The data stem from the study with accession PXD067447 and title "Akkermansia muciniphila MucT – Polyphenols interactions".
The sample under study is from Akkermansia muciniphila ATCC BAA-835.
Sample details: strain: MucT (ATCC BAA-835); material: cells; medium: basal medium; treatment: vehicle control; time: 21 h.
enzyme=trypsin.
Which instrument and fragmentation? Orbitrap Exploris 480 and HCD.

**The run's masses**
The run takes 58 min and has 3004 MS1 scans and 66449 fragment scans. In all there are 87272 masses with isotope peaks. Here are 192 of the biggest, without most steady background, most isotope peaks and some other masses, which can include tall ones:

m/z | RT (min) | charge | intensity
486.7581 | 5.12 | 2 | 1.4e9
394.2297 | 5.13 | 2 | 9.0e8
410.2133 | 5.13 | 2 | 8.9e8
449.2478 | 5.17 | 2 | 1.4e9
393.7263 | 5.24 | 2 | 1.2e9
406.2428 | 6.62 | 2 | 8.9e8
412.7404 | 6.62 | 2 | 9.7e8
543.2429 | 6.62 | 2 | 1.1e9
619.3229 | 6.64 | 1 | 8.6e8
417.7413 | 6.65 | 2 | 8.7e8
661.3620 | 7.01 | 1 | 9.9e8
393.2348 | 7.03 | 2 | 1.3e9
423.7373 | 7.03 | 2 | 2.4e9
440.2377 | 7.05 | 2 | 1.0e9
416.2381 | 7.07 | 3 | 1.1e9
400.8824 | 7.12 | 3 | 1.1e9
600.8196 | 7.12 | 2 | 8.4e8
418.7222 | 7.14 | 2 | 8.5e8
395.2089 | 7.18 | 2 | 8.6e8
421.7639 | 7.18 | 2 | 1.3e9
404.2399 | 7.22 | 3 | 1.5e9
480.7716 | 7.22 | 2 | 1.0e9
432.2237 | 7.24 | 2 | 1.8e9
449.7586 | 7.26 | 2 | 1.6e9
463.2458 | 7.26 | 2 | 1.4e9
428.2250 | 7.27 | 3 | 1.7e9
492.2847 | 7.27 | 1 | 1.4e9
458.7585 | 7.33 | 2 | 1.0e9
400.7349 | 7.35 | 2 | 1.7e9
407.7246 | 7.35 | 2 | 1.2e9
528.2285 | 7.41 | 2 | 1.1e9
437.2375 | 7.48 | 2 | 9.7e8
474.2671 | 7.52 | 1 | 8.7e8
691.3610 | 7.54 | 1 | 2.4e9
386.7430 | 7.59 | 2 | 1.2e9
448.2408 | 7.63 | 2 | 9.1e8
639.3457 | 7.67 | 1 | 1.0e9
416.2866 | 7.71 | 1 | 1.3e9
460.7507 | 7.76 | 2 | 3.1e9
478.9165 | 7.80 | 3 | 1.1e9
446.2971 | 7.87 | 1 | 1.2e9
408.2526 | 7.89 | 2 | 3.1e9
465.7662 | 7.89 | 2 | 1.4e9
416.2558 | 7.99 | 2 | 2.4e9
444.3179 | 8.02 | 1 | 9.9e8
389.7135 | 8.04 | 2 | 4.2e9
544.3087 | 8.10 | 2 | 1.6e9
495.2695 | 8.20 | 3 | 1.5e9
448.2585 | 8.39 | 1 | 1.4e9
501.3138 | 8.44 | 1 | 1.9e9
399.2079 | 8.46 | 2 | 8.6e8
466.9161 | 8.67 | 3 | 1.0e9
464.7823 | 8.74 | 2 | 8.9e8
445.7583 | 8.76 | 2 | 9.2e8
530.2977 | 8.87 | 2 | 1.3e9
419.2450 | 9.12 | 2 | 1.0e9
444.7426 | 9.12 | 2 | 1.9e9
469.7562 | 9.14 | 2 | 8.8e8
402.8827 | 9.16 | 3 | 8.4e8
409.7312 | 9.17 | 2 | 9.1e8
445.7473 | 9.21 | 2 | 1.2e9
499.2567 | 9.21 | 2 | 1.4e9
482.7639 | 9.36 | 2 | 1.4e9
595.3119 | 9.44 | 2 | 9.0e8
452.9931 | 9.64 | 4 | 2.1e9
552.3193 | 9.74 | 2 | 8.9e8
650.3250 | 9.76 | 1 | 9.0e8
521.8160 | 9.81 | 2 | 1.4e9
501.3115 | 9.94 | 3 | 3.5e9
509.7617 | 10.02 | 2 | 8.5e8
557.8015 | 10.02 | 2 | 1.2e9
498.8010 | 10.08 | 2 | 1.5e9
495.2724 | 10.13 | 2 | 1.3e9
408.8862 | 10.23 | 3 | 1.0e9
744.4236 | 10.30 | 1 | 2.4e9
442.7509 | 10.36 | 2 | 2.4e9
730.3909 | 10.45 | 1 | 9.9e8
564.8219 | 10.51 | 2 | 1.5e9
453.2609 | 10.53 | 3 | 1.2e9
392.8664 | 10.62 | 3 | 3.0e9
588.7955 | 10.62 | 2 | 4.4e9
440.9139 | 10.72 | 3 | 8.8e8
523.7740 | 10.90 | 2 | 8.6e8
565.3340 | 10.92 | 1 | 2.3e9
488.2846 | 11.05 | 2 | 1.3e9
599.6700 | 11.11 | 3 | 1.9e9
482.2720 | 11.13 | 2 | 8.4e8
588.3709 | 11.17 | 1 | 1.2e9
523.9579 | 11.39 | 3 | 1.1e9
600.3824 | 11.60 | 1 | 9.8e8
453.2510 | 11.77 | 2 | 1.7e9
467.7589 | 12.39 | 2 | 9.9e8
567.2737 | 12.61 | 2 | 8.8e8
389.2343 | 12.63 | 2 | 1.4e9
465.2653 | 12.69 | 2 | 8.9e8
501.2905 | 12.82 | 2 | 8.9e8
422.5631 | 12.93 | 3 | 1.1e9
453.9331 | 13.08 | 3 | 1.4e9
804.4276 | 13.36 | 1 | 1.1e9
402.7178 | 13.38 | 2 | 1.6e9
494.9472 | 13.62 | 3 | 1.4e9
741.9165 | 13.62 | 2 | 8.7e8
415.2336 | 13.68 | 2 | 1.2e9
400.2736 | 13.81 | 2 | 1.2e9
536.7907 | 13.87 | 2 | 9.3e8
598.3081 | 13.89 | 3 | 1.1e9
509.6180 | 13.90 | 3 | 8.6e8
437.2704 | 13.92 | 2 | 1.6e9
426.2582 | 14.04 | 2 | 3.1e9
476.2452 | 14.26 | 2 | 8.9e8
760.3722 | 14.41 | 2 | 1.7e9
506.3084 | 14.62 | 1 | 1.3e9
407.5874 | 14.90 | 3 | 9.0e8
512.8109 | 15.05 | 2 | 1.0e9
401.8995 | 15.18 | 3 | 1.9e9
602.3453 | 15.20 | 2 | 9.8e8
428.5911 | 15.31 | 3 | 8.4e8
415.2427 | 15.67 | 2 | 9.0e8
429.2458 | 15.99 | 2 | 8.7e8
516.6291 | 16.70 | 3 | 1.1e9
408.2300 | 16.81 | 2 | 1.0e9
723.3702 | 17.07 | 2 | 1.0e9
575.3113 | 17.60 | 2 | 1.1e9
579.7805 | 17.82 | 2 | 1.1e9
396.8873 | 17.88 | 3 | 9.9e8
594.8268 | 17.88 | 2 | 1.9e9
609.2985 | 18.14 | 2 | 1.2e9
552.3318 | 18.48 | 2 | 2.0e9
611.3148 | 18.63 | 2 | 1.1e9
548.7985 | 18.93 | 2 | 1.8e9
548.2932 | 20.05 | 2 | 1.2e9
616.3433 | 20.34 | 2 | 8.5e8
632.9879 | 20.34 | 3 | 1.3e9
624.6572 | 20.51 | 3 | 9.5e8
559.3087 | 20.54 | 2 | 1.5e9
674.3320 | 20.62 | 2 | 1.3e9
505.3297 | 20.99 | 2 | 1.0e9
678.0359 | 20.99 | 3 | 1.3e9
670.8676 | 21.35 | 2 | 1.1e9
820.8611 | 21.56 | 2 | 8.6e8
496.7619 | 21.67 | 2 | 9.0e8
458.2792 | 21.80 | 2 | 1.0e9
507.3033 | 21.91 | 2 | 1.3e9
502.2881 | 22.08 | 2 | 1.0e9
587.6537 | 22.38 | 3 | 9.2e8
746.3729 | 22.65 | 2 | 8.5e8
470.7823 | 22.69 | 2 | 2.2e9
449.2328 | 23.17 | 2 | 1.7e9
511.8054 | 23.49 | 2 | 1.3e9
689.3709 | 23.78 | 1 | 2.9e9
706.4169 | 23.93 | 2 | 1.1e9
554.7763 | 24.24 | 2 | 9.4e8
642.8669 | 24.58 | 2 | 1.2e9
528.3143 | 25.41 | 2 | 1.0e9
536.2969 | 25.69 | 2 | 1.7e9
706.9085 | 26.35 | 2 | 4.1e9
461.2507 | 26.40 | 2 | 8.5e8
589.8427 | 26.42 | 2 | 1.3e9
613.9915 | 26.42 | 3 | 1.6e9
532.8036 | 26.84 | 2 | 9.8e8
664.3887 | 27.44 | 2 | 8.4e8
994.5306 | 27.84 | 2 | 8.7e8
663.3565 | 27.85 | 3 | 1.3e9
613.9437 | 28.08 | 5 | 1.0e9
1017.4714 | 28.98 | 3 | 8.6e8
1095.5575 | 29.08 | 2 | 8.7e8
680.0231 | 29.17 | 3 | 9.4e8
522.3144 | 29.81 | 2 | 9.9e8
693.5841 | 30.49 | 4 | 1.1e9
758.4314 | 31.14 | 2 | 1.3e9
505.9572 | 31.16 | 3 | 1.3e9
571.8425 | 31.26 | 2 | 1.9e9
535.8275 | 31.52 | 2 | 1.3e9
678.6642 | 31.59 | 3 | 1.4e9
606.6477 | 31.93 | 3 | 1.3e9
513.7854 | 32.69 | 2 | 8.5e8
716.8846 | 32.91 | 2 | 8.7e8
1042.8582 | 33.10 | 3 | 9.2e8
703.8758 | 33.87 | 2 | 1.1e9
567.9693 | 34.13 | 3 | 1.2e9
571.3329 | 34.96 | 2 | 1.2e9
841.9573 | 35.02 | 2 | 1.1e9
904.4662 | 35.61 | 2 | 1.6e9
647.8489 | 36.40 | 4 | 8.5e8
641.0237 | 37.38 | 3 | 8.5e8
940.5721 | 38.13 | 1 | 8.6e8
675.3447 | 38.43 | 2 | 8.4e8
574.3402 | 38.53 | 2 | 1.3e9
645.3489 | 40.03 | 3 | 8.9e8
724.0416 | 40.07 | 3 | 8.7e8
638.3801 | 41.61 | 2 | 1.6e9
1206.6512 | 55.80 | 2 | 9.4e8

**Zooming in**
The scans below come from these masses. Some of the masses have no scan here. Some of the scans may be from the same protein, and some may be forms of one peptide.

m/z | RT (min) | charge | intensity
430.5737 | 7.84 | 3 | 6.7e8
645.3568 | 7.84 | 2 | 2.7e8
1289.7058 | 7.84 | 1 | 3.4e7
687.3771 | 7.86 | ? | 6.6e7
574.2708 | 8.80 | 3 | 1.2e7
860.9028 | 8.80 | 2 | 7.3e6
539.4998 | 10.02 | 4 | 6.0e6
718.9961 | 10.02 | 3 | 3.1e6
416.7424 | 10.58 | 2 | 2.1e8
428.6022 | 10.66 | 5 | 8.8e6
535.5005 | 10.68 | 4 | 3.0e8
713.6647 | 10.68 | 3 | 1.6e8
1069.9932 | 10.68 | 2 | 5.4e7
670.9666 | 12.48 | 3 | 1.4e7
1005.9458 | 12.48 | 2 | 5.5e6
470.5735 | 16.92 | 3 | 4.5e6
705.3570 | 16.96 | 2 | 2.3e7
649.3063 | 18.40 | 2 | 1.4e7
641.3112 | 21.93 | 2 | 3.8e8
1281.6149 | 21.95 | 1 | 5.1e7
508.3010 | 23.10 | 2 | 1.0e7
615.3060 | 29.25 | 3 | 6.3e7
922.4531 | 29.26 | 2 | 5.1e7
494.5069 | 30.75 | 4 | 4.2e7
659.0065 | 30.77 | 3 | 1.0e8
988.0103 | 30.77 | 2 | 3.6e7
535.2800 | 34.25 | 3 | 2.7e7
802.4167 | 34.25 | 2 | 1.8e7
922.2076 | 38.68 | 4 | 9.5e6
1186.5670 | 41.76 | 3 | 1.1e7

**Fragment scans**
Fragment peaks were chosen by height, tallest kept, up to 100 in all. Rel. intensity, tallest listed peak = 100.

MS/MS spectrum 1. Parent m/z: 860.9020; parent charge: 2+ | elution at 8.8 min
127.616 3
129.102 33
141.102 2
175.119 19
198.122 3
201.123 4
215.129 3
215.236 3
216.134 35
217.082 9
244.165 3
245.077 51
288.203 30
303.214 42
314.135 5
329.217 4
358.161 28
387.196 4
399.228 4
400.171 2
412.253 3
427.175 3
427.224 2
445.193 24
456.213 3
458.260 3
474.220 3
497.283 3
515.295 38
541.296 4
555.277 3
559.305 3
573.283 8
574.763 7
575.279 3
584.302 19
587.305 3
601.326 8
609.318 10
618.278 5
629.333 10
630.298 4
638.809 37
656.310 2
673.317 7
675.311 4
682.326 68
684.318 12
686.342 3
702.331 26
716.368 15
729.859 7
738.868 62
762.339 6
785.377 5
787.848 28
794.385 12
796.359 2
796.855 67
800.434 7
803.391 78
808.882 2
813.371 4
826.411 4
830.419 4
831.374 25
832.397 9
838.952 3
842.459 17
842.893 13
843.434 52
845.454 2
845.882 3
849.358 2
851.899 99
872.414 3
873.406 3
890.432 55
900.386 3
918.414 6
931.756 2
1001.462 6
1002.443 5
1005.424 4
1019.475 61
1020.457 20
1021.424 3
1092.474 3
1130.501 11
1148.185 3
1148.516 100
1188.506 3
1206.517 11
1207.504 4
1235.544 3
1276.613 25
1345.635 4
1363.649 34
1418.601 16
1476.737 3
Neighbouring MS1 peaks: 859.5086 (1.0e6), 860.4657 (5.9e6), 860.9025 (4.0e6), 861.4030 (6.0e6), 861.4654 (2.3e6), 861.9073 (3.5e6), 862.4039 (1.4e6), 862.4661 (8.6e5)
Fragment ions:
129.102	y1-H2O
198.122	internal-SK-H2O
201.123	internal-LS
216.134	internal-SK
217.082	a2
245.077	b2
303.214	y2
329.217	internal-LSK
358.161	b3
445.193	b4
458.260	internal-ELSK
474.220	internal-SKEE
497.283	y4-H2O
515.295	y4
555.277	b5-H2O
573.283	b5
574.763	y10++
629.333	y5
630.298	y11-NH3++
638.809	y11++
673.317	y12-H2O++
682.326	y12++
684.318	b6-H2O
702.331	b6
716.368	y6
729.859	y13-H2O++
738.868	y13++
787.848	b14++
794.385	y14-H2O++
803.391	y7
813.371	b7-H2O
831.374	b7
851.899	p-H2O++
872.414	y8-H2O
873.406	y8-NH3
890.432	y8
900.386	b8-H2O
918.414	b8
1001.462	y9-H2O
1002.443	y9-NH3
1019.475	y9
1092.474	b10
1130.501	y10-H2O
1148.516	y10
1188.506	b11-H2O
1206.517	b11
1276.613	y11
1345.635	y12-H2O
1363.649	y12
1418.601	b13
1476.737	y13
Peptide: DELSKEESSSNPDRK - firm
From: Tetratricopeptide TPR_2 repeat protein (Amuc_0544, B2UP12)

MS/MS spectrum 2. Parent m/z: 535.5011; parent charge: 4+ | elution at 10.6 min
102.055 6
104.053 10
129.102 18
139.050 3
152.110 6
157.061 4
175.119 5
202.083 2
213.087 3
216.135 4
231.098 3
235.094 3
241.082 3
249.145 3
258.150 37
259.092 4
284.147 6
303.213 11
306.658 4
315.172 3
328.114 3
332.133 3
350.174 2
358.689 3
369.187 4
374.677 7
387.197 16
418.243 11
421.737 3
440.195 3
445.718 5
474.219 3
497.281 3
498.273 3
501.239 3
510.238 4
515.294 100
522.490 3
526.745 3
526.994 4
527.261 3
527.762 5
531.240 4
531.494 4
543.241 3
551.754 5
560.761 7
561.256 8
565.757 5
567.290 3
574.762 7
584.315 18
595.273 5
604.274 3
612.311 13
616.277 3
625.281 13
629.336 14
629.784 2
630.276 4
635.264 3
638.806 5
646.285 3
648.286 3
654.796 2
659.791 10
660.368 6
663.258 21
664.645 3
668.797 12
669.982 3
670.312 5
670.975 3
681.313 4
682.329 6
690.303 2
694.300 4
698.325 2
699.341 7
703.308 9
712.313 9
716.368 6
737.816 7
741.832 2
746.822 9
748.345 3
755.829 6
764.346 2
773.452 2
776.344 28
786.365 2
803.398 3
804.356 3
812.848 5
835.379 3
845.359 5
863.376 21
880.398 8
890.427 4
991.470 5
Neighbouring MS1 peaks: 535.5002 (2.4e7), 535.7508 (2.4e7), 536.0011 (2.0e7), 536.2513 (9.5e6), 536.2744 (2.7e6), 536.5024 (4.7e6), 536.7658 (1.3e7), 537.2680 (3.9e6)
Against scan 1, the neutral mass is about 418.19 Da heavier. Shared peaks include scan 1's y4, y5, y6, y7, y8, y10++, y11++ and y12++. Shifted by that mass: scan 1's b2 to 663.258 (b5 here), b3 to 776.344 (b6 here), b4 to 863.376 (b7 here), b5 to 991.470 (b8 here).
Fragment ions:
102.055	imm. E
104.053	imm. M
129.102	y1-H2O
152.110	y2++
202.083	internal-SN
213.087	internal-PD
216.135	internal-SK
231.098	internal-EE-CO
235.094	a2
241.082	internal-EE-H2O
249.145	y4-H2O++
258.150	y4++
259.092	internal-EE
303.213	y2
306.658	y5-NH3++
315.172	y5++
332.133	b5++
350.174	y6-NH3++
358.689	y6++
369.187	internal-PDR
418.243	y3
445.718	y8++
474.219	internal-SKEE
497.281	y4-H2O
501.239	y9-H2O++
510.238	y9++
515.294	y4
531.240	p-NH3++++
531.494	p-NH3++++ 13C
551.754	b9-H2O++
560.761	b9++
565.757	y10-H2O++
574.762	y10++
612.311	y5-NH3
616.277	b10-H2O++
625.281	b10++
629.336	y5
635.264	a5
638.806	y11++
659.791	b11-H2O++
663.258	b5
668.797	b11++
669.982	y17+++
670.312	y17+++ 13C
682.329	y12++
699.341	y6-NH3
703.308	b12-H2O++
712.313	b12++
716.368	y6
746.822	b13-H2O++
748.345	a6
755.829	b13++
776.344	b6
803.398	y7
812.848	b14++
835.379	a7
845.359	b7-H2O
863.376	b7
890.427	y8
991.470	b8
Peptide: MMRDELSKEESSSNPDRK - firm
From: Tetratricopeptide TPR_2 repeat protein (Amuc_0544, B2UP12)

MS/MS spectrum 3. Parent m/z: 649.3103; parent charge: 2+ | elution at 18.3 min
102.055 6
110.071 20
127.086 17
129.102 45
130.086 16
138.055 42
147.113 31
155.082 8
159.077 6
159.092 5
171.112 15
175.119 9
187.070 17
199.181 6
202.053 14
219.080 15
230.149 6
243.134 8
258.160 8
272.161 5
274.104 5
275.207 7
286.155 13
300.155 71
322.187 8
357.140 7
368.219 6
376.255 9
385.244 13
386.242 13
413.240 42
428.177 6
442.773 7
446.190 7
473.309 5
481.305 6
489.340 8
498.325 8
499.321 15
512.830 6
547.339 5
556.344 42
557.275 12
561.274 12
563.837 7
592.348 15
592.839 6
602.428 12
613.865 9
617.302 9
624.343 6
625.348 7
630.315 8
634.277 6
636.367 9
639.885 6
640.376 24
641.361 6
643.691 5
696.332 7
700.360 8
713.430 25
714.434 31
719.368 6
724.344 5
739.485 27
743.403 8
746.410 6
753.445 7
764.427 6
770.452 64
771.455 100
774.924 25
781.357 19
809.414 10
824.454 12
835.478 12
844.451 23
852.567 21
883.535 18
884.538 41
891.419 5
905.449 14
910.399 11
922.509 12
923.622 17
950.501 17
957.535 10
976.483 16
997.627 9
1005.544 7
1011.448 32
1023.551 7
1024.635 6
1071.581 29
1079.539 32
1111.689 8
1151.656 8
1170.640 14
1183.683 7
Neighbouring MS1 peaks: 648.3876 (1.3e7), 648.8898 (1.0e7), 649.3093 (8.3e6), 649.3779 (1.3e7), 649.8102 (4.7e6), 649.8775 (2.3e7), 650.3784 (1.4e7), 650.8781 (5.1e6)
Fragment ions:
102.055	imm. E
129.102	y1-H2O
130.086	y1-NH3
147.113	y1
155.082	b2-CH4SO
219.080	b2
473.309	y4
636.367	y5
764.427	y6
835.478	y7
950.501	y8
1079.539	y9
Peptide: AM(ox)EDAQYNLVK - good
From: Tetratricopeptide TPR_2 repeat protein (Amuc_0544, B2UP12)
Probable second peptide in the scan: VWTEGYGTGNGR (2+, m/z 648.80): y1 175.119, b2 286.155, y6 561.274, y8 781.357, y9 910.399, y10 1011.448

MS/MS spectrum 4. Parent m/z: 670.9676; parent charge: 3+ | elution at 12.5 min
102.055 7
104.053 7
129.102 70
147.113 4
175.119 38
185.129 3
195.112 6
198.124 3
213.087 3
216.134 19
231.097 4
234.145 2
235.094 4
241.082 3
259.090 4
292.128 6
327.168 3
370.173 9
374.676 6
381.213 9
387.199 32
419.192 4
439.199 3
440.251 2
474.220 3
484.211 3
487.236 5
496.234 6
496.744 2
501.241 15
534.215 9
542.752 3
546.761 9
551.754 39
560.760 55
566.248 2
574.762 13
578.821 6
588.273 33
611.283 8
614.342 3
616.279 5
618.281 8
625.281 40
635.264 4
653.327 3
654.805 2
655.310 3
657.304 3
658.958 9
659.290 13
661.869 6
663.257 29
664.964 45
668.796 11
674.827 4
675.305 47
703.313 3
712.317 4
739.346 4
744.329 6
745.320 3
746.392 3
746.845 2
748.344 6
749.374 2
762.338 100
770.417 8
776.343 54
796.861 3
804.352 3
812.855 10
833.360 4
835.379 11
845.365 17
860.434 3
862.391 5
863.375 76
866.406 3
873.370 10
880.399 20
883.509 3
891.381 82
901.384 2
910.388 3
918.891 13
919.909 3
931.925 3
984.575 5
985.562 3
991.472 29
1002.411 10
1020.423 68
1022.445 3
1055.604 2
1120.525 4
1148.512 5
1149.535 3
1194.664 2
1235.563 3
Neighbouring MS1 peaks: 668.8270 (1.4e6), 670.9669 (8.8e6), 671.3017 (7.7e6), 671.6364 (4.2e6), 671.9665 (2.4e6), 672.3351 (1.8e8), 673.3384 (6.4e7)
Relative to scan 2, the neutral mass is about 128.09 Da lighter. Recurring here: scan 2's b6, b7, b8, b9++, b10++, b11++, b12++ and b14++. Shifted by that mass: scan 2's y2 to 175.119 (y1 here), y4 to 387.199 (y3 here), y5 to 501.241 (y4 here), y6 to 588.273 (y5 here), y7 to 675.305 (y6 here).
Fragment ions:
102.055	imm. E
104.053	imm. M
175.119	y1
198.124	internal-SK-H2O
213.087	internal-PD
216.134	internal-SK
231.097	internal-EE-CO
235.094	a2
241.082	internal-EE-H2O
259.090	internal-EE
370.173	y3-NH3
387.199	y3
419.192	b3
474.220	internal-SKEE
484.211	y4-NH3
487.236	b8-H2O++
496.234	b8++
501.241	y4
534.215	b4
551.754	b9-H2O++
560.760	b9++
566.248	y10-NH3++
574.762	y10++
588.273	y5
616.279	b10-H2O++
618.281	y11++
625.281	b10++
635.264	a5
663.257	b5
664.964	p-H2O+++
668.796	b11++
674.827	y12++
675.305	y6
703.313	b12-H2O++
712.317	b12++
739.346	y13++
744.329	y7-H2O
745.320	y7-NH3
748.344	a6
762.338	y7
776.343	b6
796.861	y14++
812.855	b14++
835.379	a7
845.365	b7-H2O
863.375	b7
873.370	y8-H2O
891.381	y8
910.388	b16-NH3++
918.891	b16++
991.472	b8
1002.411	y9-H2O
1020.423	y9
1120.525	b9
1148.512	y10
1235.563	y11
Peptide: MMRDELSKEESSSNPDR - firm
From: Tetratricopeptide TPR_2 repeat protein (Amuc_0544, B2UP12)

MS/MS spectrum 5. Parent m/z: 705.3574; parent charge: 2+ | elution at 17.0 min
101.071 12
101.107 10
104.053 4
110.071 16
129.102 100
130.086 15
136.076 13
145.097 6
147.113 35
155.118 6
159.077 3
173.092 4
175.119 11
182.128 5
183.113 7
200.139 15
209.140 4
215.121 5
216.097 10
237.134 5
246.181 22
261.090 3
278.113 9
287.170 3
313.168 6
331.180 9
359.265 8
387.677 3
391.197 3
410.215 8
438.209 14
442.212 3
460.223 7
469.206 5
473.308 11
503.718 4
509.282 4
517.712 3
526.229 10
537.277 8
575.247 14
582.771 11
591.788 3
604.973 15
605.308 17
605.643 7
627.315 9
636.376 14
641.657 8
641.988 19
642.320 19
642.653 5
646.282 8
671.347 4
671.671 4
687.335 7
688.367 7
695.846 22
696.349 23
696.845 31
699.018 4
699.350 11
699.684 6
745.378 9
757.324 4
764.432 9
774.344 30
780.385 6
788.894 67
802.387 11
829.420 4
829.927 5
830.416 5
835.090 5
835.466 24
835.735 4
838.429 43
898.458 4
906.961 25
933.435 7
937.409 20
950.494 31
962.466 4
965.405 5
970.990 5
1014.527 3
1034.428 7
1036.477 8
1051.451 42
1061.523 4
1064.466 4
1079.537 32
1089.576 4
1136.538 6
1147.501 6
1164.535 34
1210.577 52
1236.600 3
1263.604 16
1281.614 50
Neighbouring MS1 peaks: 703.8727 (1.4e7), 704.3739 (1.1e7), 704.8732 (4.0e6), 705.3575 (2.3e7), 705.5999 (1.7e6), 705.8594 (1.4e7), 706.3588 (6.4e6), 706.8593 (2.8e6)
Relative to scan 3, the neutral mass is about 112.09 Da heavier. Recurring here: scan 3's y1, y4, y5, y6, y7, y8 and y9. Shifted by that mass: that scan's b2 to 331.180 (b3 here).
Fragment ions:
101.071	imm. Q
101.107	a1
104.053	imm. M
129.102	y1-H2O
130.086	y1-NH3
136.076	imm. Y
147.113	y1
182.128	b2-H2O
183.113	b2-NH3
200.139	b2
246.181	y2
261.090	internal-ME
278.113	internal-YN
313.168	b3-H2O
331.180	b3
359.265	y3
387.677	b7++
391.197	internal-YNL
442.212	b4-H2O
460.223	b4
469.206	b8++
473.308	y4
517.712	b9-NH3++
526.229	b9++
575.247	b5
582.771	b10++
636.376	y5
646.282	b6
696.349	p-H2O++
696.845	p-NH3++
757.324	b7-NH3
764.432	y6
774.344	b7
835.466	y7
937.409	b8
950.494	y8
1034.428	b9-NH3
1051.451	b9
1061.523	y9-H2O
1079.537	y9
1136.538	a10
1147.501	b10-NH3
1164.535	b10
1210.577	y10
1263.604	b11
1281.614	y11
Peptide: KAMEDAQYNLVK - firm
From: Tetratricopeptide TPR_2 repeat protein (Amuc_0544, B2UP12)

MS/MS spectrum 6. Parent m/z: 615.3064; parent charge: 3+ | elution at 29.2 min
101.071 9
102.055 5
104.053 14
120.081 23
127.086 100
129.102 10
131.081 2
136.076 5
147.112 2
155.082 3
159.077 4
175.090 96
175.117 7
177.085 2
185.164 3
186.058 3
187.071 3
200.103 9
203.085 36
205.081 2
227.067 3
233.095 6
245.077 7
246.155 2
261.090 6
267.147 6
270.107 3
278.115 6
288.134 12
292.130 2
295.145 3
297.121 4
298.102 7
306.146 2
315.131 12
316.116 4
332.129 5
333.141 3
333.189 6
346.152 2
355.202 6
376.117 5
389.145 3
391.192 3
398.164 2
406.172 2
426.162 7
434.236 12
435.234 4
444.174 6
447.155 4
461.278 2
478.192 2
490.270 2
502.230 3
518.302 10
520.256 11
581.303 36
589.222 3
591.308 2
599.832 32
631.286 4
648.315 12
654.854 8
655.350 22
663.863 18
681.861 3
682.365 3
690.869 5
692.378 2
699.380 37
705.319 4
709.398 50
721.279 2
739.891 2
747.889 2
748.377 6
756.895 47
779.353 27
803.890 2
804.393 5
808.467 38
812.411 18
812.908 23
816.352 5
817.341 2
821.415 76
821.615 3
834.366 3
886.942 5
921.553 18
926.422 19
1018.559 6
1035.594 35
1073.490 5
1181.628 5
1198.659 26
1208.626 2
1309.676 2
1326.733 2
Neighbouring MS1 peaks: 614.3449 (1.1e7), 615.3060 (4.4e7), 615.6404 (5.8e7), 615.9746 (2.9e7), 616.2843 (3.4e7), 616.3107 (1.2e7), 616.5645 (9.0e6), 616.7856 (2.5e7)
Fragment ions:
101.071	imm. Q
102.055	imm. E
104.053	imm. M
120.081	imm. F
136.076	imm. Y
175.090	a2
175.117	y1
187.071	internal-DA
200.103	internal-AQ
203.085	b2
227.067	internal-ED-H2O
233.095	internal-ME-CO
245.077	internal-ED
246.155	y2
261.090	internal-ME
278.115	internal-YN
292.130	internal-QY
298.102	internal-EDA-H2O
315.131	internal-DAQ
316.116	internal-EDA
332.129	b3
333.189	y3
355.202	y6++
376.117	internal-MED
406.172	internal-QYN
434.236	y4
444.174	internal-EDAQ
447.155	b4
461.278	y8++
478.192	internal-DAQY
518.302	y9++
581.303	y5
599.832	y10++
654.854	y11-H2O++
655.350	y11-NH3++
663.863	y11++
690.869	y12-NH3++
692.378	y6-NH3
699.380	y12++
709.398	y6
747.889	y13-H2O++
748.377	y13-NH3++
756.895	y13++
808.467	y7
812.411	y14-H2O++
812.908	y14-NH3++
821.415	y14++
886.942	y15++
921.553	y8
1018.559	y9-NH3
1035.594	y9
1181.628	y10-NH3
1198.659	y10
Peptide: AMEDAQYNLVKFTSAR - firm
From: Tetratricopeptide TPR_2 repeat protein (Amuc_0544, B2UP12)
Probable second peptide in the scan: GTFFMQGCNVK (2+, m/z 616.29): y1 147.112, b2 159.077, b3 306.146, y5 520.256, y6 648.315, y7 779.353, y8 926.422, y9 1073.490

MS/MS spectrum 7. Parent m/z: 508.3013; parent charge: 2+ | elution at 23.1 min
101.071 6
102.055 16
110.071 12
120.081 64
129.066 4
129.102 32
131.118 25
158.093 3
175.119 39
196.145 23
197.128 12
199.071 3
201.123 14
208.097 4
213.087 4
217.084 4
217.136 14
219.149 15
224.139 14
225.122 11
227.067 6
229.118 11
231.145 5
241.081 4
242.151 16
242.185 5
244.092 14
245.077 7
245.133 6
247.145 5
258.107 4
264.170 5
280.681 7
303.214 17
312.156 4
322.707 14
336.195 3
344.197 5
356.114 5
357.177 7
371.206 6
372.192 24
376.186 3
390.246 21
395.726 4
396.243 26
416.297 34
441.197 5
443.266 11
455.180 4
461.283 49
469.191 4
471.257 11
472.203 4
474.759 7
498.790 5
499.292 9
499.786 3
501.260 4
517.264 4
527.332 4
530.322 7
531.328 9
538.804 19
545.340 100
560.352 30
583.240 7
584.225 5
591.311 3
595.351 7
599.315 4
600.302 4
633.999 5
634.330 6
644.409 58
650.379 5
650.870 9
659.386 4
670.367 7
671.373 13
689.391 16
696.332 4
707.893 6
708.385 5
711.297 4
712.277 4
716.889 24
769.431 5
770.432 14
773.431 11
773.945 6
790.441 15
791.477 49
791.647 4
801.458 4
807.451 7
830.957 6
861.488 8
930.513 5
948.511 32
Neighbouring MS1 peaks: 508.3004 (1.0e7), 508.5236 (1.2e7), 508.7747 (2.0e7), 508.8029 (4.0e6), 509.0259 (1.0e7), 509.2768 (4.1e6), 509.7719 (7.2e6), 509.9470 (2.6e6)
Fragment ions:
101.071	imm. Q
102.055	imm. E
120.081	imm. F
158.093	y1-NH3
175.119	y1
197.128	a2
201.123	internal-VE-CO
208.097	b2-NH3
219.149	internal-FV-CO
225.122	b2
229.118	internal-VE
242.185	internal-LK
247.145	internal-FV
264.170	y4-H2O++
303.214	y2
322.707	y5++
344.197	a3
372.192	b3
376.186	internal-FVE
396.243	y6++
416.297	y3
443.266	a4
471.257	b4
499.292	p-H2O++
499.786	p-NH3++
527.332	y4-H2O
545.340	y4
600.302	b5
644.409	y5
791.477	y6
Peptide: (pyro)-QLFVELKR - firm
From: Tetratricopeptide TPR_2 repeat protein (Amuc_0544, B2UP12)
Probable second peptide in the scan: LQEDIDQIKSATEVASKR (4+, m/z 508.52): b2 242.151, y3 390.246, y4 461.283, y5 560.352, y6 689.391, y7 790.441, y9 948.511

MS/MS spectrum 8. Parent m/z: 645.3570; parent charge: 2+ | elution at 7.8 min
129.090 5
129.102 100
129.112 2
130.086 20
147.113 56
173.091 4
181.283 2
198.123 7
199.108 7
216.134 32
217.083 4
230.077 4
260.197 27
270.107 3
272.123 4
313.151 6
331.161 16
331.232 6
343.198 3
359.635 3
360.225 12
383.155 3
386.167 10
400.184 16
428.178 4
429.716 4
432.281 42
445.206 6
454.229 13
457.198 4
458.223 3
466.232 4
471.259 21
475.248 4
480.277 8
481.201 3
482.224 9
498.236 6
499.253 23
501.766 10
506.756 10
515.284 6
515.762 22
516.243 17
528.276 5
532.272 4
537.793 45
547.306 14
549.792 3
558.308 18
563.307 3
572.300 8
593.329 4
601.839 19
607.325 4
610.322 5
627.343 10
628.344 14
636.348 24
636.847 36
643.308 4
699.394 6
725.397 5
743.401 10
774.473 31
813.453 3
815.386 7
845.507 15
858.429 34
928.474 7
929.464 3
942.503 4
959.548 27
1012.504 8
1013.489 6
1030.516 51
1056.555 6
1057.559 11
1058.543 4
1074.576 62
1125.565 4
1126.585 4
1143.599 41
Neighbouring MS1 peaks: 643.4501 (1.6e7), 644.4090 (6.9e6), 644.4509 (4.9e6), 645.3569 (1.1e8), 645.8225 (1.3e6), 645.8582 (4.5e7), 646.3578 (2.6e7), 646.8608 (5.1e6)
Fragment ions:
129.102	y1-H2O
130.086	y1-NH3
147.113	y1
173.091	internal-TA
198.123	b2-H2O
199.108	b2-NH3
216.134	b2
217.083	internal-DT
230.077	internal-DN
260.197	y2
313.151	b3-H2O
331.161	b3
331.232	y3
343.198	internal-KVD
428.178	b4-NH3
429.716	b8++
432.281	y4
445.206	b4
480.277	y9++
506.756	b10-H2O++
515.762	b10++
516.243	b5
537.793	y10++
547.306	y5
572.300	b11++
593.329	y11-NH3++
601.839	y11++
636.348	p-H2O++
636.847	p-NH3++
725.397	b7-H2O
743.401	b7
774.473	y7
845.507	y8
858.429	b8
959.548	y9
1012.504	b10-H2O
1013.489	b10-NH3
1030.516	b10
1056.555	y10-H2O
1057.559	y10-NH3
1074.576	y10
1143.599	b11
Peptide: SKDNAKVDTAIK - firm
From: Tetratricopeptide TPR_2 repeat protein (Amuc_0544, B2UP12)

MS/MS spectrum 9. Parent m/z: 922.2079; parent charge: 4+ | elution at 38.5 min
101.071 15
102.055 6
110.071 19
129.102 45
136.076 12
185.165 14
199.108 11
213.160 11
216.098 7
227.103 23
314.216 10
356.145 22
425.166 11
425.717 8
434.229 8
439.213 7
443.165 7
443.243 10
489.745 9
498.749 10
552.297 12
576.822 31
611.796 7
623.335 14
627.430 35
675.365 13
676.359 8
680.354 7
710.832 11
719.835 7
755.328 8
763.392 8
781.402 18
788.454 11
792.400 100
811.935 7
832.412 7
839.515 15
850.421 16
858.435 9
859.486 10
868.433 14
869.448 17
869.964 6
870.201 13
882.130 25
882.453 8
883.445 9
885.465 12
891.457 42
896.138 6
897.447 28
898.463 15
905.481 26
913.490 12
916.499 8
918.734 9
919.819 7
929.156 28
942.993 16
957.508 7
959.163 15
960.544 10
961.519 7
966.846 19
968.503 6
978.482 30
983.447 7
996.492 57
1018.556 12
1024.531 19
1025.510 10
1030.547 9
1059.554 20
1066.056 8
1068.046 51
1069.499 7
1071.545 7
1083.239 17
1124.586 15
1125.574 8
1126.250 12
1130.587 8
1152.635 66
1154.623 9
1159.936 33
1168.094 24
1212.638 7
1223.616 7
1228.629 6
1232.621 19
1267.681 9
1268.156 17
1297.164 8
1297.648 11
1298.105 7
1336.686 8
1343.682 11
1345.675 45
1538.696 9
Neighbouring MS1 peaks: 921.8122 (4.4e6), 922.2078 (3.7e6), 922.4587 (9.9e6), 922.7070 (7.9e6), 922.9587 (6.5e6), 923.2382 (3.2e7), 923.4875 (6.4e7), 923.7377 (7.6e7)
Fragment ions:
101.071	imm. Q
102.055	imm. E
110.071	imm. H
129.102	y1-H2O
136.076	imm. Y
199.108	internal-PE-CO
216.098	internal-SQ
227.103	internal-PE
314.216	y5++
356.145	internal-PEE
425.717	b9-H2O++
439.213	b4
489.745	b10-H2O++
498.749	b10++
552.297	b5
576.822	y10++
611.796	b12++
623.335	b6
627.430	y5
680.354	b7
710.832	b14-H2O++
719.835	b14++
763.392	b8-H2O
781.402	b8
811.935	y14++
839.515	y7
850.421	b9-H2O
868.433	b9
869.448	y15++
897.447	y23+++
942.993	y16++
968.503	a10
978.482	b10-H2O
996.492	b10
1024.531	y17++
1068.046	y18++
1124.586	y19++
1152.635	y10
1168.094	y20++
1223.616	y21-H2O++
1232.621	y21++
1267.681	y11
1345.675	y23++
Peptide: LGMHLAGTSQPEESISYFDEILDPSEPDPVRKK - firm
From: Tetratricopeptide TPR_2 repeat protein (Amuc_0544, B2UP12)

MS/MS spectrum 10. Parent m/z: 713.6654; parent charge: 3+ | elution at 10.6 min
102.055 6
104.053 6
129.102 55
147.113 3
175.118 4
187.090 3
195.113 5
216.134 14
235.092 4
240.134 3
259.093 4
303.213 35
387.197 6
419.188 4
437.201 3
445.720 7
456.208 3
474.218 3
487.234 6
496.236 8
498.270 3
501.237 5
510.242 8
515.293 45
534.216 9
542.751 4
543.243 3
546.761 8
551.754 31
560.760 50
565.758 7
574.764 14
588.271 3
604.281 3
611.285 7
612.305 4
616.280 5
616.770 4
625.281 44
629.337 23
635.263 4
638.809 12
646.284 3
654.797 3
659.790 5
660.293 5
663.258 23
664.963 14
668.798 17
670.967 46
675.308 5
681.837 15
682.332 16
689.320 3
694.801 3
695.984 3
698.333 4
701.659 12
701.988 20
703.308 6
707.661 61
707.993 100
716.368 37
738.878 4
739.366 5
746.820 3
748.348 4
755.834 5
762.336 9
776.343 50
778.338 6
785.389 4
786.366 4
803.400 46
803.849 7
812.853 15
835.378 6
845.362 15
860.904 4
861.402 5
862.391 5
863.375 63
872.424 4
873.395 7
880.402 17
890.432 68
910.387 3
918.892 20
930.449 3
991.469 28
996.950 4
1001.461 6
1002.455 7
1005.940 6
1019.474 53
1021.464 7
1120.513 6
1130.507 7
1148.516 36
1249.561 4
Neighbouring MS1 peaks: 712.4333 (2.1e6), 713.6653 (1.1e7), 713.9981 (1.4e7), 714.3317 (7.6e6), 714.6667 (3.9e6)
Same neutral mass as scan 2, in a different charge state and at about the same time. The peaks in common include that scan's y6, y7, y8, y8++, y9++, y10++, y11++ and y12++.
Fragment ions:
102.055	imm. E
104.053	imm. M
129.102	y1-H2O
147.113	y1
216.134	internal-SK
235.092	a2
259.093	internal-EE
303.213	y2
419.188	b3
445.720	y8++
474.218	internal-SKEE
487.234	b8-H2O++
496.236	b8++
498.270	y4-NH3
501.237	y9-H2O++
510.242	y9++
515.293	y4
534.216	b4
551.754	b9-H2O++
560.760	b9++
565.758	y10-H2O++
574.764	y10++
612.305	y5-NH3
616.280	b10-H2O++
616.770	b10-NH3++
625.281	b10++
629.337	y5
635.263	a5
638.809	y11++
659.790	b11-H2O++
660.293	b11-H2O++ 13C
663.258	b5
668.798	b11++
682.332	y12++
703.308	b12-H2O++
707.661	p-H2O+++
707.993	p-NH3+++
716.368	y6
746.820	b13-H2O++
748.348	a6
755.834	b13++
776.343	b6
785.389	y7-H2O
803.400	y7
803.849	b14-H2O++
812.853	b14++
835.378	a7
845.362	b7-H2O
860.904	y15++
861.402	y15++ 13C
863.375	b7
872.424	y8-H2O
890.432	y8
918.892	b16++
991.469	b8
996.950	b17++
1001.461	y9-H2O
1002.455	y9-NH3
1019.474	y9
1120.513	b9
1130.507	y10-H2O
1148.516	y10
1249.561	b10
Peptide: MMRDELSKEESSSNPDRK - firm
From: Tetratricopeptide TPR_2 repeat protein (Amuc_0544, B2UP12)

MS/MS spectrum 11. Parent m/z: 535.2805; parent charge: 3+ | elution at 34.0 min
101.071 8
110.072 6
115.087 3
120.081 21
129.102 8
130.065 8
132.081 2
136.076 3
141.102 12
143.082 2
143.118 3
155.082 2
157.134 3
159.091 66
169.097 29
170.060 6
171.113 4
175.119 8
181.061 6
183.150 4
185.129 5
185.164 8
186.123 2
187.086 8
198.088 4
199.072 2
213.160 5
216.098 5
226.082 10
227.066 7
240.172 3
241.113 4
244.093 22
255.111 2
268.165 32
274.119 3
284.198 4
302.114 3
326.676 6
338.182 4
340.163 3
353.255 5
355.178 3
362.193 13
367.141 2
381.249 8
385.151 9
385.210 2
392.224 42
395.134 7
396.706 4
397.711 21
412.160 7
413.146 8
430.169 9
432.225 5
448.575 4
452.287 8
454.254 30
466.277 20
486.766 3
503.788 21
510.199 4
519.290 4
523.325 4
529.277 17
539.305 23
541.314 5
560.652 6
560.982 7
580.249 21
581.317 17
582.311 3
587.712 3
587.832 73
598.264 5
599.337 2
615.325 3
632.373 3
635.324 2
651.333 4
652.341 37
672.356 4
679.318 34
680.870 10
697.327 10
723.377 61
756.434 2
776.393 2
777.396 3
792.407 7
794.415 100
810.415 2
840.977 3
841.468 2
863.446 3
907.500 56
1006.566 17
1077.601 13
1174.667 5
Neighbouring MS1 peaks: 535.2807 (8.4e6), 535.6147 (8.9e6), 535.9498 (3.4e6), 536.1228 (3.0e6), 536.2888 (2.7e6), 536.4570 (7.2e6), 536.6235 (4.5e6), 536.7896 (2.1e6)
Fragment ions:
101.071	a1
115.087	internal-AA-CO
136.076	imm. Y
141.102	internal-PA-CO
143.082	internal-AA
143.118	internal-AV-CO
157.134	internal-IA-CO
159.091	imm. W
169.097	internal-PA
171.113	internal-AV
175.119	y1
185.129	internal-IA
185.164	internal-VI-CO
213.160	internal-VI
216.098	a2
226.082	b2-H2O
227.066	b2-NH3
244.093	b2
268.165	internal-PAV
274.119	internal-DW-CO
284.198	internal-AVI
302.114	internal-DW
326.676	y5++
338.182	y2
355.178	internal-WPA
362.193	y6++
381.249	internal-PAVI
392.224	y11+++
397.711	y7++
412.160	b3-H2O
413.146	b3-NH3
430.169	b3
452.287	internal-PAVIA
454.254	y8++
466.277	y3
503.788	y9++
510.199	b4-NH3
523.325	internal-PAVIAA
529.277	p-H2O+++
539.305	y10++
580.249	b5-H2O
587.832	y11++
598.264	b5
652.341	y5
672.356	y12-NH3++
679.318	b6-H2O
680.870	y12++
697.327	b6
723.377	y6
792.407	b7-H2O
794.415	y7
810.415	b7
863.446	b8-H2O
907.500	y8
1006.566	y9
1077.601	y10
1174.667	y11
Peptide: QDWPAVIAAADKYR - firm
From: Tetratricopeptide TPR_2 repeat protein (Amuc_0544, B2UP12)

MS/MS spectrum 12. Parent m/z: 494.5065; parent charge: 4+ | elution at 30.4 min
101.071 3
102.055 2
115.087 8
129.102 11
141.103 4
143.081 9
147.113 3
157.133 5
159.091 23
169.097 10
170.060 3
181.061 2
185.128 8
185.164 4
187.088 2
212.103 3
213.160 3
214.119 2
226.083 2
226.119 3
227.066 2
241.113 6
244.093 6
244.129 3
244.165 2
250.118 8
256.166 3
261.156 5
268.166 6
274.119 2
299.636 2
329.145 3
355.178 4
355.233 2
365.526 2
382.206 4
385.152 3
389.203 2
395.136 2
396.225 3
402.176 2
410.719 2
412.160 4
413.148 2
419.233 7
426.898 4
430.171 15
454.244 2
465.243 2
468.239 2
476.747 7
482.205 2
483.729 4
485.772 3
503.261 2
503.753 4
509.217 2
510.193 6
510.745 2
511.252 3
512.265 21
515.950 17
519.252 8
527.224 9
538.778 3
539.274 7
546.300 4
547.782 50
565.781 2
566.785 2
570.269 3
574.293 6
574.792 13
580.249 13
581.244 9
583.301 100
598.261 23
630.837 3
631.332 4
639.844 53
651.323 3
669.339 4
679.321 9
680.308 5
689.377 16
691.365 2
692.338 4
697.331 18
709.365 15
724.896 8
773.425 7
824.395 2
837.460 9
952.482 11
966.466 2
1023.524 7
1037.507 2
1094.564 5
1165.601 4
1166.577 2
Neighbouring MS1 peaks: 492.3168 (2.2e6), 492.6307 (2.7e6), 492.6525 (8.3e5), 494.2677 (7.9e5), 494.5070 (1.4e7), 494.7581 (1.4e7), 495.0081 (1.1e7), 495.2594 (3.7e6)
Compared with scan 11, the neutral mass is about 371.18 Da heavier. Recurring here: that scan's b2, b3, b5 and b6. Shifted by that mass, divided by the ion's charge: scan 11's y1 to 546.300 (y4 here), y2 to 709.365 (y5 here), y3 to 837.460 (y6 here), y5++ to 512.265 (y8++ here), y6 to 1094.564 (y9 here).
Fragment ions:
101.071	a1
102.055	imm. E
115.087	internal-AA-CO
129.102	y1-H2O
141.103	internal-PA-CO
143.081	internal-AA
147.113	y1
157.133	internal-IA-CO
159.091	imm. W
169.097	internal-PA
185.128	internal-IA
185.164	internal-VI-CO
187.088	y3-NH3++
213.160	internal-VI
214.119	internal-AAA
226.083	b2-H2O
227.066	b2-NH3
244.093	b2
244.129	y2-NH3
256.166	internal-IAA
261.156	y2
268.166	internal-PAV
329.145	internal-AAAD
355.178	internal-WPA
355.233	internal-AVIA
365.526	y9+++
389.203	y10+++
402.176	a3
410.719	y6-NH3++
412.160	b3-H2O
413.148	b3-NH3
419.233	y6++
426.898	y11+++
430.171	b3
454.244	internal-WPAV
476.747	y7++
503.261	y8-H2O++
503.753	y8-NH3++
509.217	b4-H2O
510.193	b4-NH3
512.265	y8++
515.950	y14+++
527.224	b4
538.778	y9-H2O++
539.274	y9-NH3++
546.300	y4
547.782	y9++
570.269	a5
574.293	y10-H2O++
574.792	y10-NH3++
580.249	b5-H2O
583.301	y10++
598.261	b5
630.837	y11-H2O++
631.332	y11-NH3++
639.844	y11++
669.339	a6
679.321	b6-H2O
680.308	b6-NH3
689.377	y12++
692.338	y5-NH3
697.331	b6
709.365	y5
724.896	y13++
773.425	y14++
837.460	y6
952.482	b9
1023.524	b10
1094.564	y9
1165.601	y10
Peptide: QDWPAVIAAADKYRENK - firm
From: Tetratricopeptide TPR_2 repeat protein (Amuc_0544, B2UP12)

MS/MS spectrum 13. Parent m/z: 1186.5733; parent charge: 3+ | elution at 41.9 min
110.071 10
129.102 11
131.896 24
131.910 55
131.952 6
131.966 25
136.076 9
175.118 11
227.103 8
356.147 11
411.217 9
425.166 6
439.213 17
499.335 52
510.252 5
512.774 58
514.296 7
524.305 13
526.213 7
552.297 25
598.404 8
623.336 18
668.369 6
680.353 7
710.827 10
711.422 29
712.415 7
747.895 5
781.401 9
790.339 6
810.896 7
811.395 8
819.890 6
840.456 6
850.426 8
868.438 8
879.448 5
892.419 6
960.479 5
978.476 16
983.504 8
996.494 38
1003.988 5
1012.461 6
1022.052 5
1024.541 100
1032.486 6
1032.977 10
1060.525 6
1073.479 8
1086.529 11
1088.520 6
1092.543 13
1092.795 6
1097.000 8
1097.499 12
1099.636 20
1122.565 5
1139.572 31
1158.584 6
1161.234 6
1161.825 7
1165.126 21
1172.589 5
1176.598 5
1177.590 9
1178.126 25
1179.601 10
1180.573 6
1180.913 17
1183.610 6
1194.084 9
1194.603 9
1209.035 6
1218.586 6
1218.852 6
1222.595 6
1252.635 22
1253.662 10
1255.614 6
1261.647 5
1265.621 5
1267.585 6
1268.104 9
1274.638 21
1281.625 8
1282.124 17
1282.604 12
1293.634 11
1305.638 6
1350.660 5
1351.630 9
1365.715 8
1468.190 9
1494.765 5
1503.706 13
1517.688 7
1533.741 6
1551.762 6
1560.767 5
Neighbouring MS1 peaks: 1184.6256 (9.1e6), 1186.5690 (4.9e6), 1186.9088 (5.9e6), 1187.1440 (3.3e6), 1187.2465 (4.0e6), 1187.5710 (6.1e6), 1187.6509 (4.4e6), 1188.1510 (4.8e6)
Compared with scan 9, this peptide measures about 128.10 Da lighter. Shared peaks include that scan's b4, b5, b6, b7, b8, b9 and b10. Shifted by that mass, divided by the ion's charge: that scan's y5 to 499.335 (y4 here), y7 to 711.422 (y6 here), y10 to 1024.541 (y9 here), y10++ to 512.774 (y9++ here), y11 to 1139.572 (y10 here).
Fragment ions:
110.071	imm. H
129.102	y1-H2O
136.076	imm. Y
227.103	internal-PE
356.147	internal-PEE
411.217	a4
439.213	b4
499.335	y4
512.774	y9++
524.305	a5
526.213	internal-PSEPD
552.297	b5
623.336	b6
680.353	b7
710.827	b14-H2O++
711.422	y6
747.895	y13++
781.401	b8
810.896	b16-H2O++
811.395	b16-NH3++
819.890	b16++
840.456	y7
850.426	b9-H2O
868.438	b9
892.419	b17-H2O++
960.479	y16++
978.476	b10-H2O
996.494	b10
1003.988	y17++
1024.541	y9
1032.486	b19++
1060.525	y18++
1097.000	b20++
1097.499	b20++ 13C
1122.565	y10-NH3
1139.572	y10
1180.573	p-H2O+++
1180.913	p-NH3+++
1222.595	b12
1252.635	y11
1267.585	b23++
1281.625	y22++
1282.124	y22++ 13C
1351.630	b13
1365.715	y12
1468.190	y26++
1494.765	y13
1503.706	y27++
1533.741	b15-H2O
1551.762	b15
Peptide: LGMHLAGTSQPEESISYFDEILDPSEPDPVRK - firm
From: Tetratricopeptide TPR_2 repeat protein (Amuc_0544, B2UP12)

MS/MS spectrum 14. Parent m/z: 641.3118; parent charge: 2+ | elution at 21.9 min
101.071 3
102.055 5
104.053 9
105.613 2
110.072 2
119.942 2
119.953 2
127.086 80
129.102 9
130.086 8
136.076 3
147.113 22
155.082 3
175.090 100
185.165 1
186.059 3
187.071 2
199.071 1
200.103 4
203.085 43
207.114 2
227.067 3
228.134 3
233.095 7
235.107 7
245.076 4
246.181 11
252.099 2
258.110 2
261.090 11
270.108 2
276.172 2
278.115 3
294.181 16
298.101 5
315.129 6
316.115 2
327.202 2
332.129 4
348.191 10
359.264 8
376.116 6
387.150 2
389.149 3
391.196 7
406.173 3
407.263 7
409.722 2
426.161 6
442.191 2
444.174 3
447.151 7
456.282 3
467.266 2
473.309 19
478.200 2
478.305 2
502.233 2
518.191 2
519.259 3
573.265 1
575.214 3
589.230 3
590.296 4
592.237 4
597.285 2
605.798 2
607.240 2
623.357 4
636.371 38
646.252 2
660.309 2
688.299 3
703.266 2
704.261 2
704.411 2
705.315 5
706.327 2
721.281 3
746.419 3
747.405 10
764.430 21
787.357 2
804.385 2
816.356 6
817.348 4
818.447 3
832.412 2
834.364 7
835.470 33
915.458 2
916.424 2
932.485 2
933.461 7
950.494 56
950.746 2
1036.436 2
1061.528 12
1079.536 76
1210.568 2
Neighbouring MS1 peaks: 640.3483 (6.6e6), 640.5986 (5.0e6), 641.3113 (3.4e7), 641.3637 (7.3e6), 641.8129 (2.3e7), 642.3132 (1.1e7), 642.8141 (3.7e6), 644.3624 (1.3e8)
Against scan 3, the neutral mass is about 16.00 Da lighter. Recurring here: scan 3's y1, y4, y5, y6, y7, y8 and y9. Moved by the same mass: that scan's b2 to 203.085.
Fragment ions:
101.071	imm. Q
102.055	imm. E
104.053	imm. M
129.102	y1-H2O
130.086	y1-NH3
136.076	imm. Y
147.113	y1
175.090	a2
187.071	internal-DA
200.103	internal-AQ
203.085	b2
227.067	internal-ED-H2O
228.134	internal-NL
233.095	internal-ME-CO
245.076	internal-ED
246.181	y2
261.090	internal-ME
278.115	internal-YN
298.101	internal-EDA-H2O
315.129	internal-DAQ
316.115	internal-EDA
327.202	internal-NLV
332.129	b3
359.264	y3
376.116	internal-MED
391.196	internal-YNL
406.173	internal-QYN
409.722	y7-NH3++
444.174	internal-EDAQ
447.151	b4
456.282	y4-NH3
473.309	y4
518.191	b5
519.259	internal-QYNL
597.285	y10-NH3++
605.798	y10++
636.371	y5
646.252	b6
747.405	y6-NH3
764.430	y6
818.447	y7-NH3
835.470	y7
932.485	y8-H2O
933.461	y8-NH3
950.494	y8
1036.436	b9
1061.528	y9-H2O
1079.536	y9
1210.568	y10
Peptide: AMEDAQYNLVK - firm
From: Tetratricopeptide TPR_2 repeat protein (Amuc_0544, B2UP12)

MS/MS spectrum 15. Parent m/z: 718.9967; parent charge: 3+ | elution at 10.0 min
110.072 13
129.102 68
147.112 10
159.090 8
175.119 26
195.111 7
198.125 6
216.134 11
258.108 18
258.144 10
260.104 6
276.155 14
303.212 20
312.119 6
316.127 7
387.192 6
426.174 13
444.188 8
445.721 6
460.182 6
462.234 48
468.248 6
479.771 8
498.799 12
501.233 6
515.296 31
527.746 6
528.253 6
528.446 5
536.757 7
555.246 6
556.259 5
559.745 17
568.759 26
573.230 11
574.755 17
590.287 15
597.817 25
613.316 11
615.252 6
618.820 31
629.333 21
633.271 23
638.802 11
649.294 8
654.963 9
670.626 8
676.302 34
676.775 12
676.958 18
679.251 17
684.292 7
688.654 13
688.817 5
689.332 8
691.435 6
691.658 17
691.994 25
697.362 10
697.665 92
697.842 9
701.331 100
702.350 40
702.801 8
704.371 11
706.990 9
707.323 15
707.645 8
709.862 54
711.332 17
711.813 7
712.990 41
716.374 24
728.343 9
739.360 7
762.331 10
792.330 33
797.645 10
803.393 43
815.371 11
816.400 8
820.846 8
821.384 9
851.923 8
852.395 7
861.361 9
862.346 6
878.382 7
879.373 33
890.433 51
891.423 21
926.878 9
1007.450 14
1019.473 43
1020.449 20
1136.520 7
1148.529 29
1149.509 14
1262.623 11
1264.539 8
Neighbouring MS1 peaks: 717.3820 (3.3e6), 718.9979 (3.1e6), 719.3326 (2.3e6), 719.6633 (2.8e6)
Against scan 2, the neutral mass is about 15.99 Da heavier. Shared peaks include scan 2's y4, y5, y6, y7, y8, y8++, y10++ and y11++. Shifted by that mass, divided by the ion's charge: scan 2's b5 to 679.251, b6 to 792.330, b7 to 879.373, b8 to 1007.450, b9++ to 568.759.
Fragment ions:
129.102	y1-H2O
147.112	y1
303.212	y2
445.721	y8++
501.233	y9-H2O++
515.296	y4
559.745	b9-H2O++
568.759	b9++
574.755	y10++
615.252	b5-CH4SO
629.333	y5
633.271	b10++
638.802	y11++
679.251	b5
697.665	p-CH4SO+++
712.990	p-H2O+++
716.374	y6
728.343	b6-CH4SO
792.330	b6
803.393	y7
815.371	b7-CH4SO
820.846	b14++
852.395	y15-NH3++
861.361	b7-H2O
862.346	b7-NH3
879.373	b7
890.433	y8
926.878	b16++
1007.450	b8
1019.473	y9
1136.520	b9
1148.529	y10
Peptide: M(ox)MRDELSKEESSSNPDRK - tentative; MM(ox)RDELSKEESSSNPDRK - tentative
Positional isomers that this scan does not fully resolve.
From: Tetratricopeptide TPR_2 repeat protein (Amuc_0544, B2UP12)

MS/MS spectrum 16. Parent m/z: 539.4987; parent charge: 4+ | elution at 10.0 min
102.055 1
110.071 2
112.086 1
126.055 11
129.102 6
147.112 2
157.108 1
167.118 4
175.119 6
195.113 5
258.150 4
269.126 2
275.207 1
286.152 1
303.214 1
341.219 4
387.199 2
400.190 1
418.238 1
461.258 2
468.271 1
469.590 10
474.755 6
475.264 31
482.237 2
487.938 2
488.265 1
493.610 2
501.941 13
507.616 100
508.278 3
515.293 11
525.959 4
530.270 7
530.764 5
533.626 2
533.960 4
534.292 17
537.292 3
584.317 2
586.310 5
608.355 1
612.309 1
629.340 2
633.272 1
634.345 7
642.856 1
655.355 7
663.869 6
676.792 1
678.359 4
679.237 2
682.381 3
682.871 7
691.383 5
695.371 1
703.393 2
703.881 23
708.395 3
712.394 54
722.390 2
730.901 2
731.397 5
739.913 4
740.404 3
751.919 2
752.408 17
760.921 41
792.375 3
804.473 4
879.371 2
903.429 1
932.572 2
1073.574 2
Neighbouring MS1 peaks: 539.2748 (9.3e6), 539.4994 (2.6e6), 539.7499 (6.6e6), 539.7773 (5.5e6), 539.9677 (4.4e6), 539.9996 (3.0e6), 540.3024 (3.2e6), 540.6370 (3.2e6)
Relative to scan 2, this peptide measures about 15.99 Da heavier. Recurring here: that scan's y2, y3, y4, y4++ and y5. Shifted by that mass, divided by the ion's charge: that scan's b7 to 879.371, b10++ to 633.272, b11++ to 676.792.
Fragment ions:
102.055	imm. E
112.086	imm. R-NH3
129.102	y1-H2O
147.112	y1
258.150	y4++
303.214	y2
418.238	y3
515.293	y4
612.309	y5-NH3
629.340	y5
633.272	b10++
676.792	b11++
879.371	b7
Peptide: M(ox)MRDELSKEESSSNPDRK - tentative; MM(ox)RDELSKEESSSNPDRK - speculative
Positional isomers that this scan does not fully resolve.
From: Tetratricopeptide TPR_2 repeat protein (Amuc_0544, B2UP12)
Probable second peptide in the scan: ERNPVGSYR (2+, m/z 539.28): y1 175.119, b2 286.152, b3 400.190, y4 482.237, y6 678.359, b8 903.429

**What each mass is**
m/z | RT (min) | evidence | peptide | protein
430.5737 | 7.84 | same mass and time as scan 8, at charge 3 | SKDNAKVDTAIK | Tetratricopeptide TPR_2 repeat protein (B2UP12)
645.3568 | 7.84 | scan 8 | SKDNAKVDTAIK | Tetratricopeptide TPR_2 repeat protein (B2UP12)
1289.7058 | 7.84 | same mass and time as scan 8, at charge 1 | SKDNAKVDTAIK | Tetratricopeptide TPR_2 repeat protein (B2UP12)
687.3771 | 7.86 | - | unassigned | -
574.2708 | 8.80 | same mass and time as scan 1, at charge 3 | DELSKEESSSNPDRK | Tetratricopeptide TPR_2 repeat protein (B2UP12)
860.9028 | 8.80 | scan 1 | DELSKEESSSNPDRK | Tetratricopeptide TPR_2 repeat protein (B2UP12)
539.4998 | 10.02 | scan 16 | M(ox)MRDELSKEESSSNPDRK (site uncertain) | Tetratricopeptide TPR_2 repeat protein (B2UP12)
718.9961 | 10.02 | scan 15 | M(ox)MRDELSKEESSSNPDRK (site uncertain) | Tetratricopeptide TPR_2 repeat protein (B2UP12)
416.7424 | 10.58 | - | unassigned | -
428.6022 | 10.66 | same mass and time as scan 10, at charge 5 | MMRDELSKEESSSNPDRK | Tetratricopeptide TPR_2 repeat protein (B2UP12)
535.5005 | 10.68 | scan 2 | MMRDELSKEESSSNPDRK | Tetratricopeptide TPR_2 repeat protein (B2UP12)
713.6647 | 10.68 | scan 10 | MMRDELSKEESSSNPDRK | Tetratricopeptide TPR_2 repeat protein (B2UP12)
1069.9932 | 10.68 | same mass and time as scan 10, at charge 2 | MMRDELSKEESSSNPDRK | Tetratricopeptide TPR_2 repeat protein (B2UP12)
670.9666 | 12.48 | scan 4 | MMRDELSKEESSSNPDR | Tetratricopeptide TPR_2 repeat protein (B2UP12)
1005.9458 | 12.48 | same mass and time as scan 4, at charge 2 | MMRDELSKEESSSNPDR | Tetratricopeptide TPR_2 repeat protein (B2UP12)
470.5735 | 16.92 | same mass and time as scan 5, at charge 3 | KAMEDAQYNLVK | Tetratricopeptide TPR_2 repeat protein (B2UP12)
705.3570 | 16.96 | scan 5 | KAMEDAQYNLVK | Tetratricopeptide TPR_2 repeat protein (B2UP12)
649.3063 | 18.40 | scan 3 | AM(ox)EDAQYNLVK | Tetratricopeptide TPR_2 repeat protein (B2UP12)
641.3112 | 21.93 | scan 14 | AMEDAQYNLVK | Tetratricopeptide TPR_2 repeat protein (B2UP12)
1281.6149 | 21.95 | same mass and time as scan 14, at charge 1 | AMEDAQYNLVK | Tetratricopeptide TPR_2 repeat protein (B2UP12)
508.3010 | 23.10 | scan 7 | (pyro)-QLFVELKR | Tetratricopeptide TPR_2 repeat protein (B2UP12)
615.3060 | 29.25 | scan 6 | AMEDAQYNLVKFTSAR | Tetratricopeptide TPR_2 repeat protein (B2UP12)
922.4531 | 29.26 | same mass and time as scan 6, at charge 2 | AMEDAQYNLVKFTSAR | Tetratricopeptide TPR_2 repeat protein (B2UP12)
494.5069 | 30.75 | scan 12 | QDWPAVIAAADKYRENK | Tetratricopeptide TPR_2 repeat protein (B2UP12)
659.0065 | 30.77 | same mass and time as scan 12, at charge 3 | QDWPAVIAAADKYRENK | Tetratricopeptide TPR_2 repeat protein (B2UP12)
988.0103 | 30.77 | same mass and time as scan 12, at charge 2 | QDWPAVIAAADKYRENK | Tetratricopeptide TPR_2 repeat protein (B2UP12)
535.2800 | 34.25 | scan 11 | QDWPAVIAAADKYR | Tetratricopeptide TPR_2 repeat protein (B2UP12)
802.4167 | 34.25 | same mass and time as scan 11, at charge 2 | QDWPAVIAAADKYR | Tetratricopeptide TPR_2 repeat protein (B2UP12)
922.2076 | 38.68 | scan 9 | LGMHLAGTSQPEESISYFDEILDPSEPDPVRKK | Tetratricopeptide TPR_2 repeat protein (B2UP12)
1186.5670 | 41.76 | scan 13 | LGMHLAGTSQPEESISYFDEILDPSEPDPVRK | Tetratricopeptide TPR_2 repeat protein (B2UP12)

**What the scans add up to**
- Scans 1, 2, 3, 4, 5, 6, 7, 8, 9, 10, 11, 12, 13, 14, 15 and 16: 12 peptides of Tetratricopeptide TPR_2 repeat protein (Amuc_0544, B2UP12). These scans cover residues 797-804, 819-851 and 875-937 of its 1077 residues.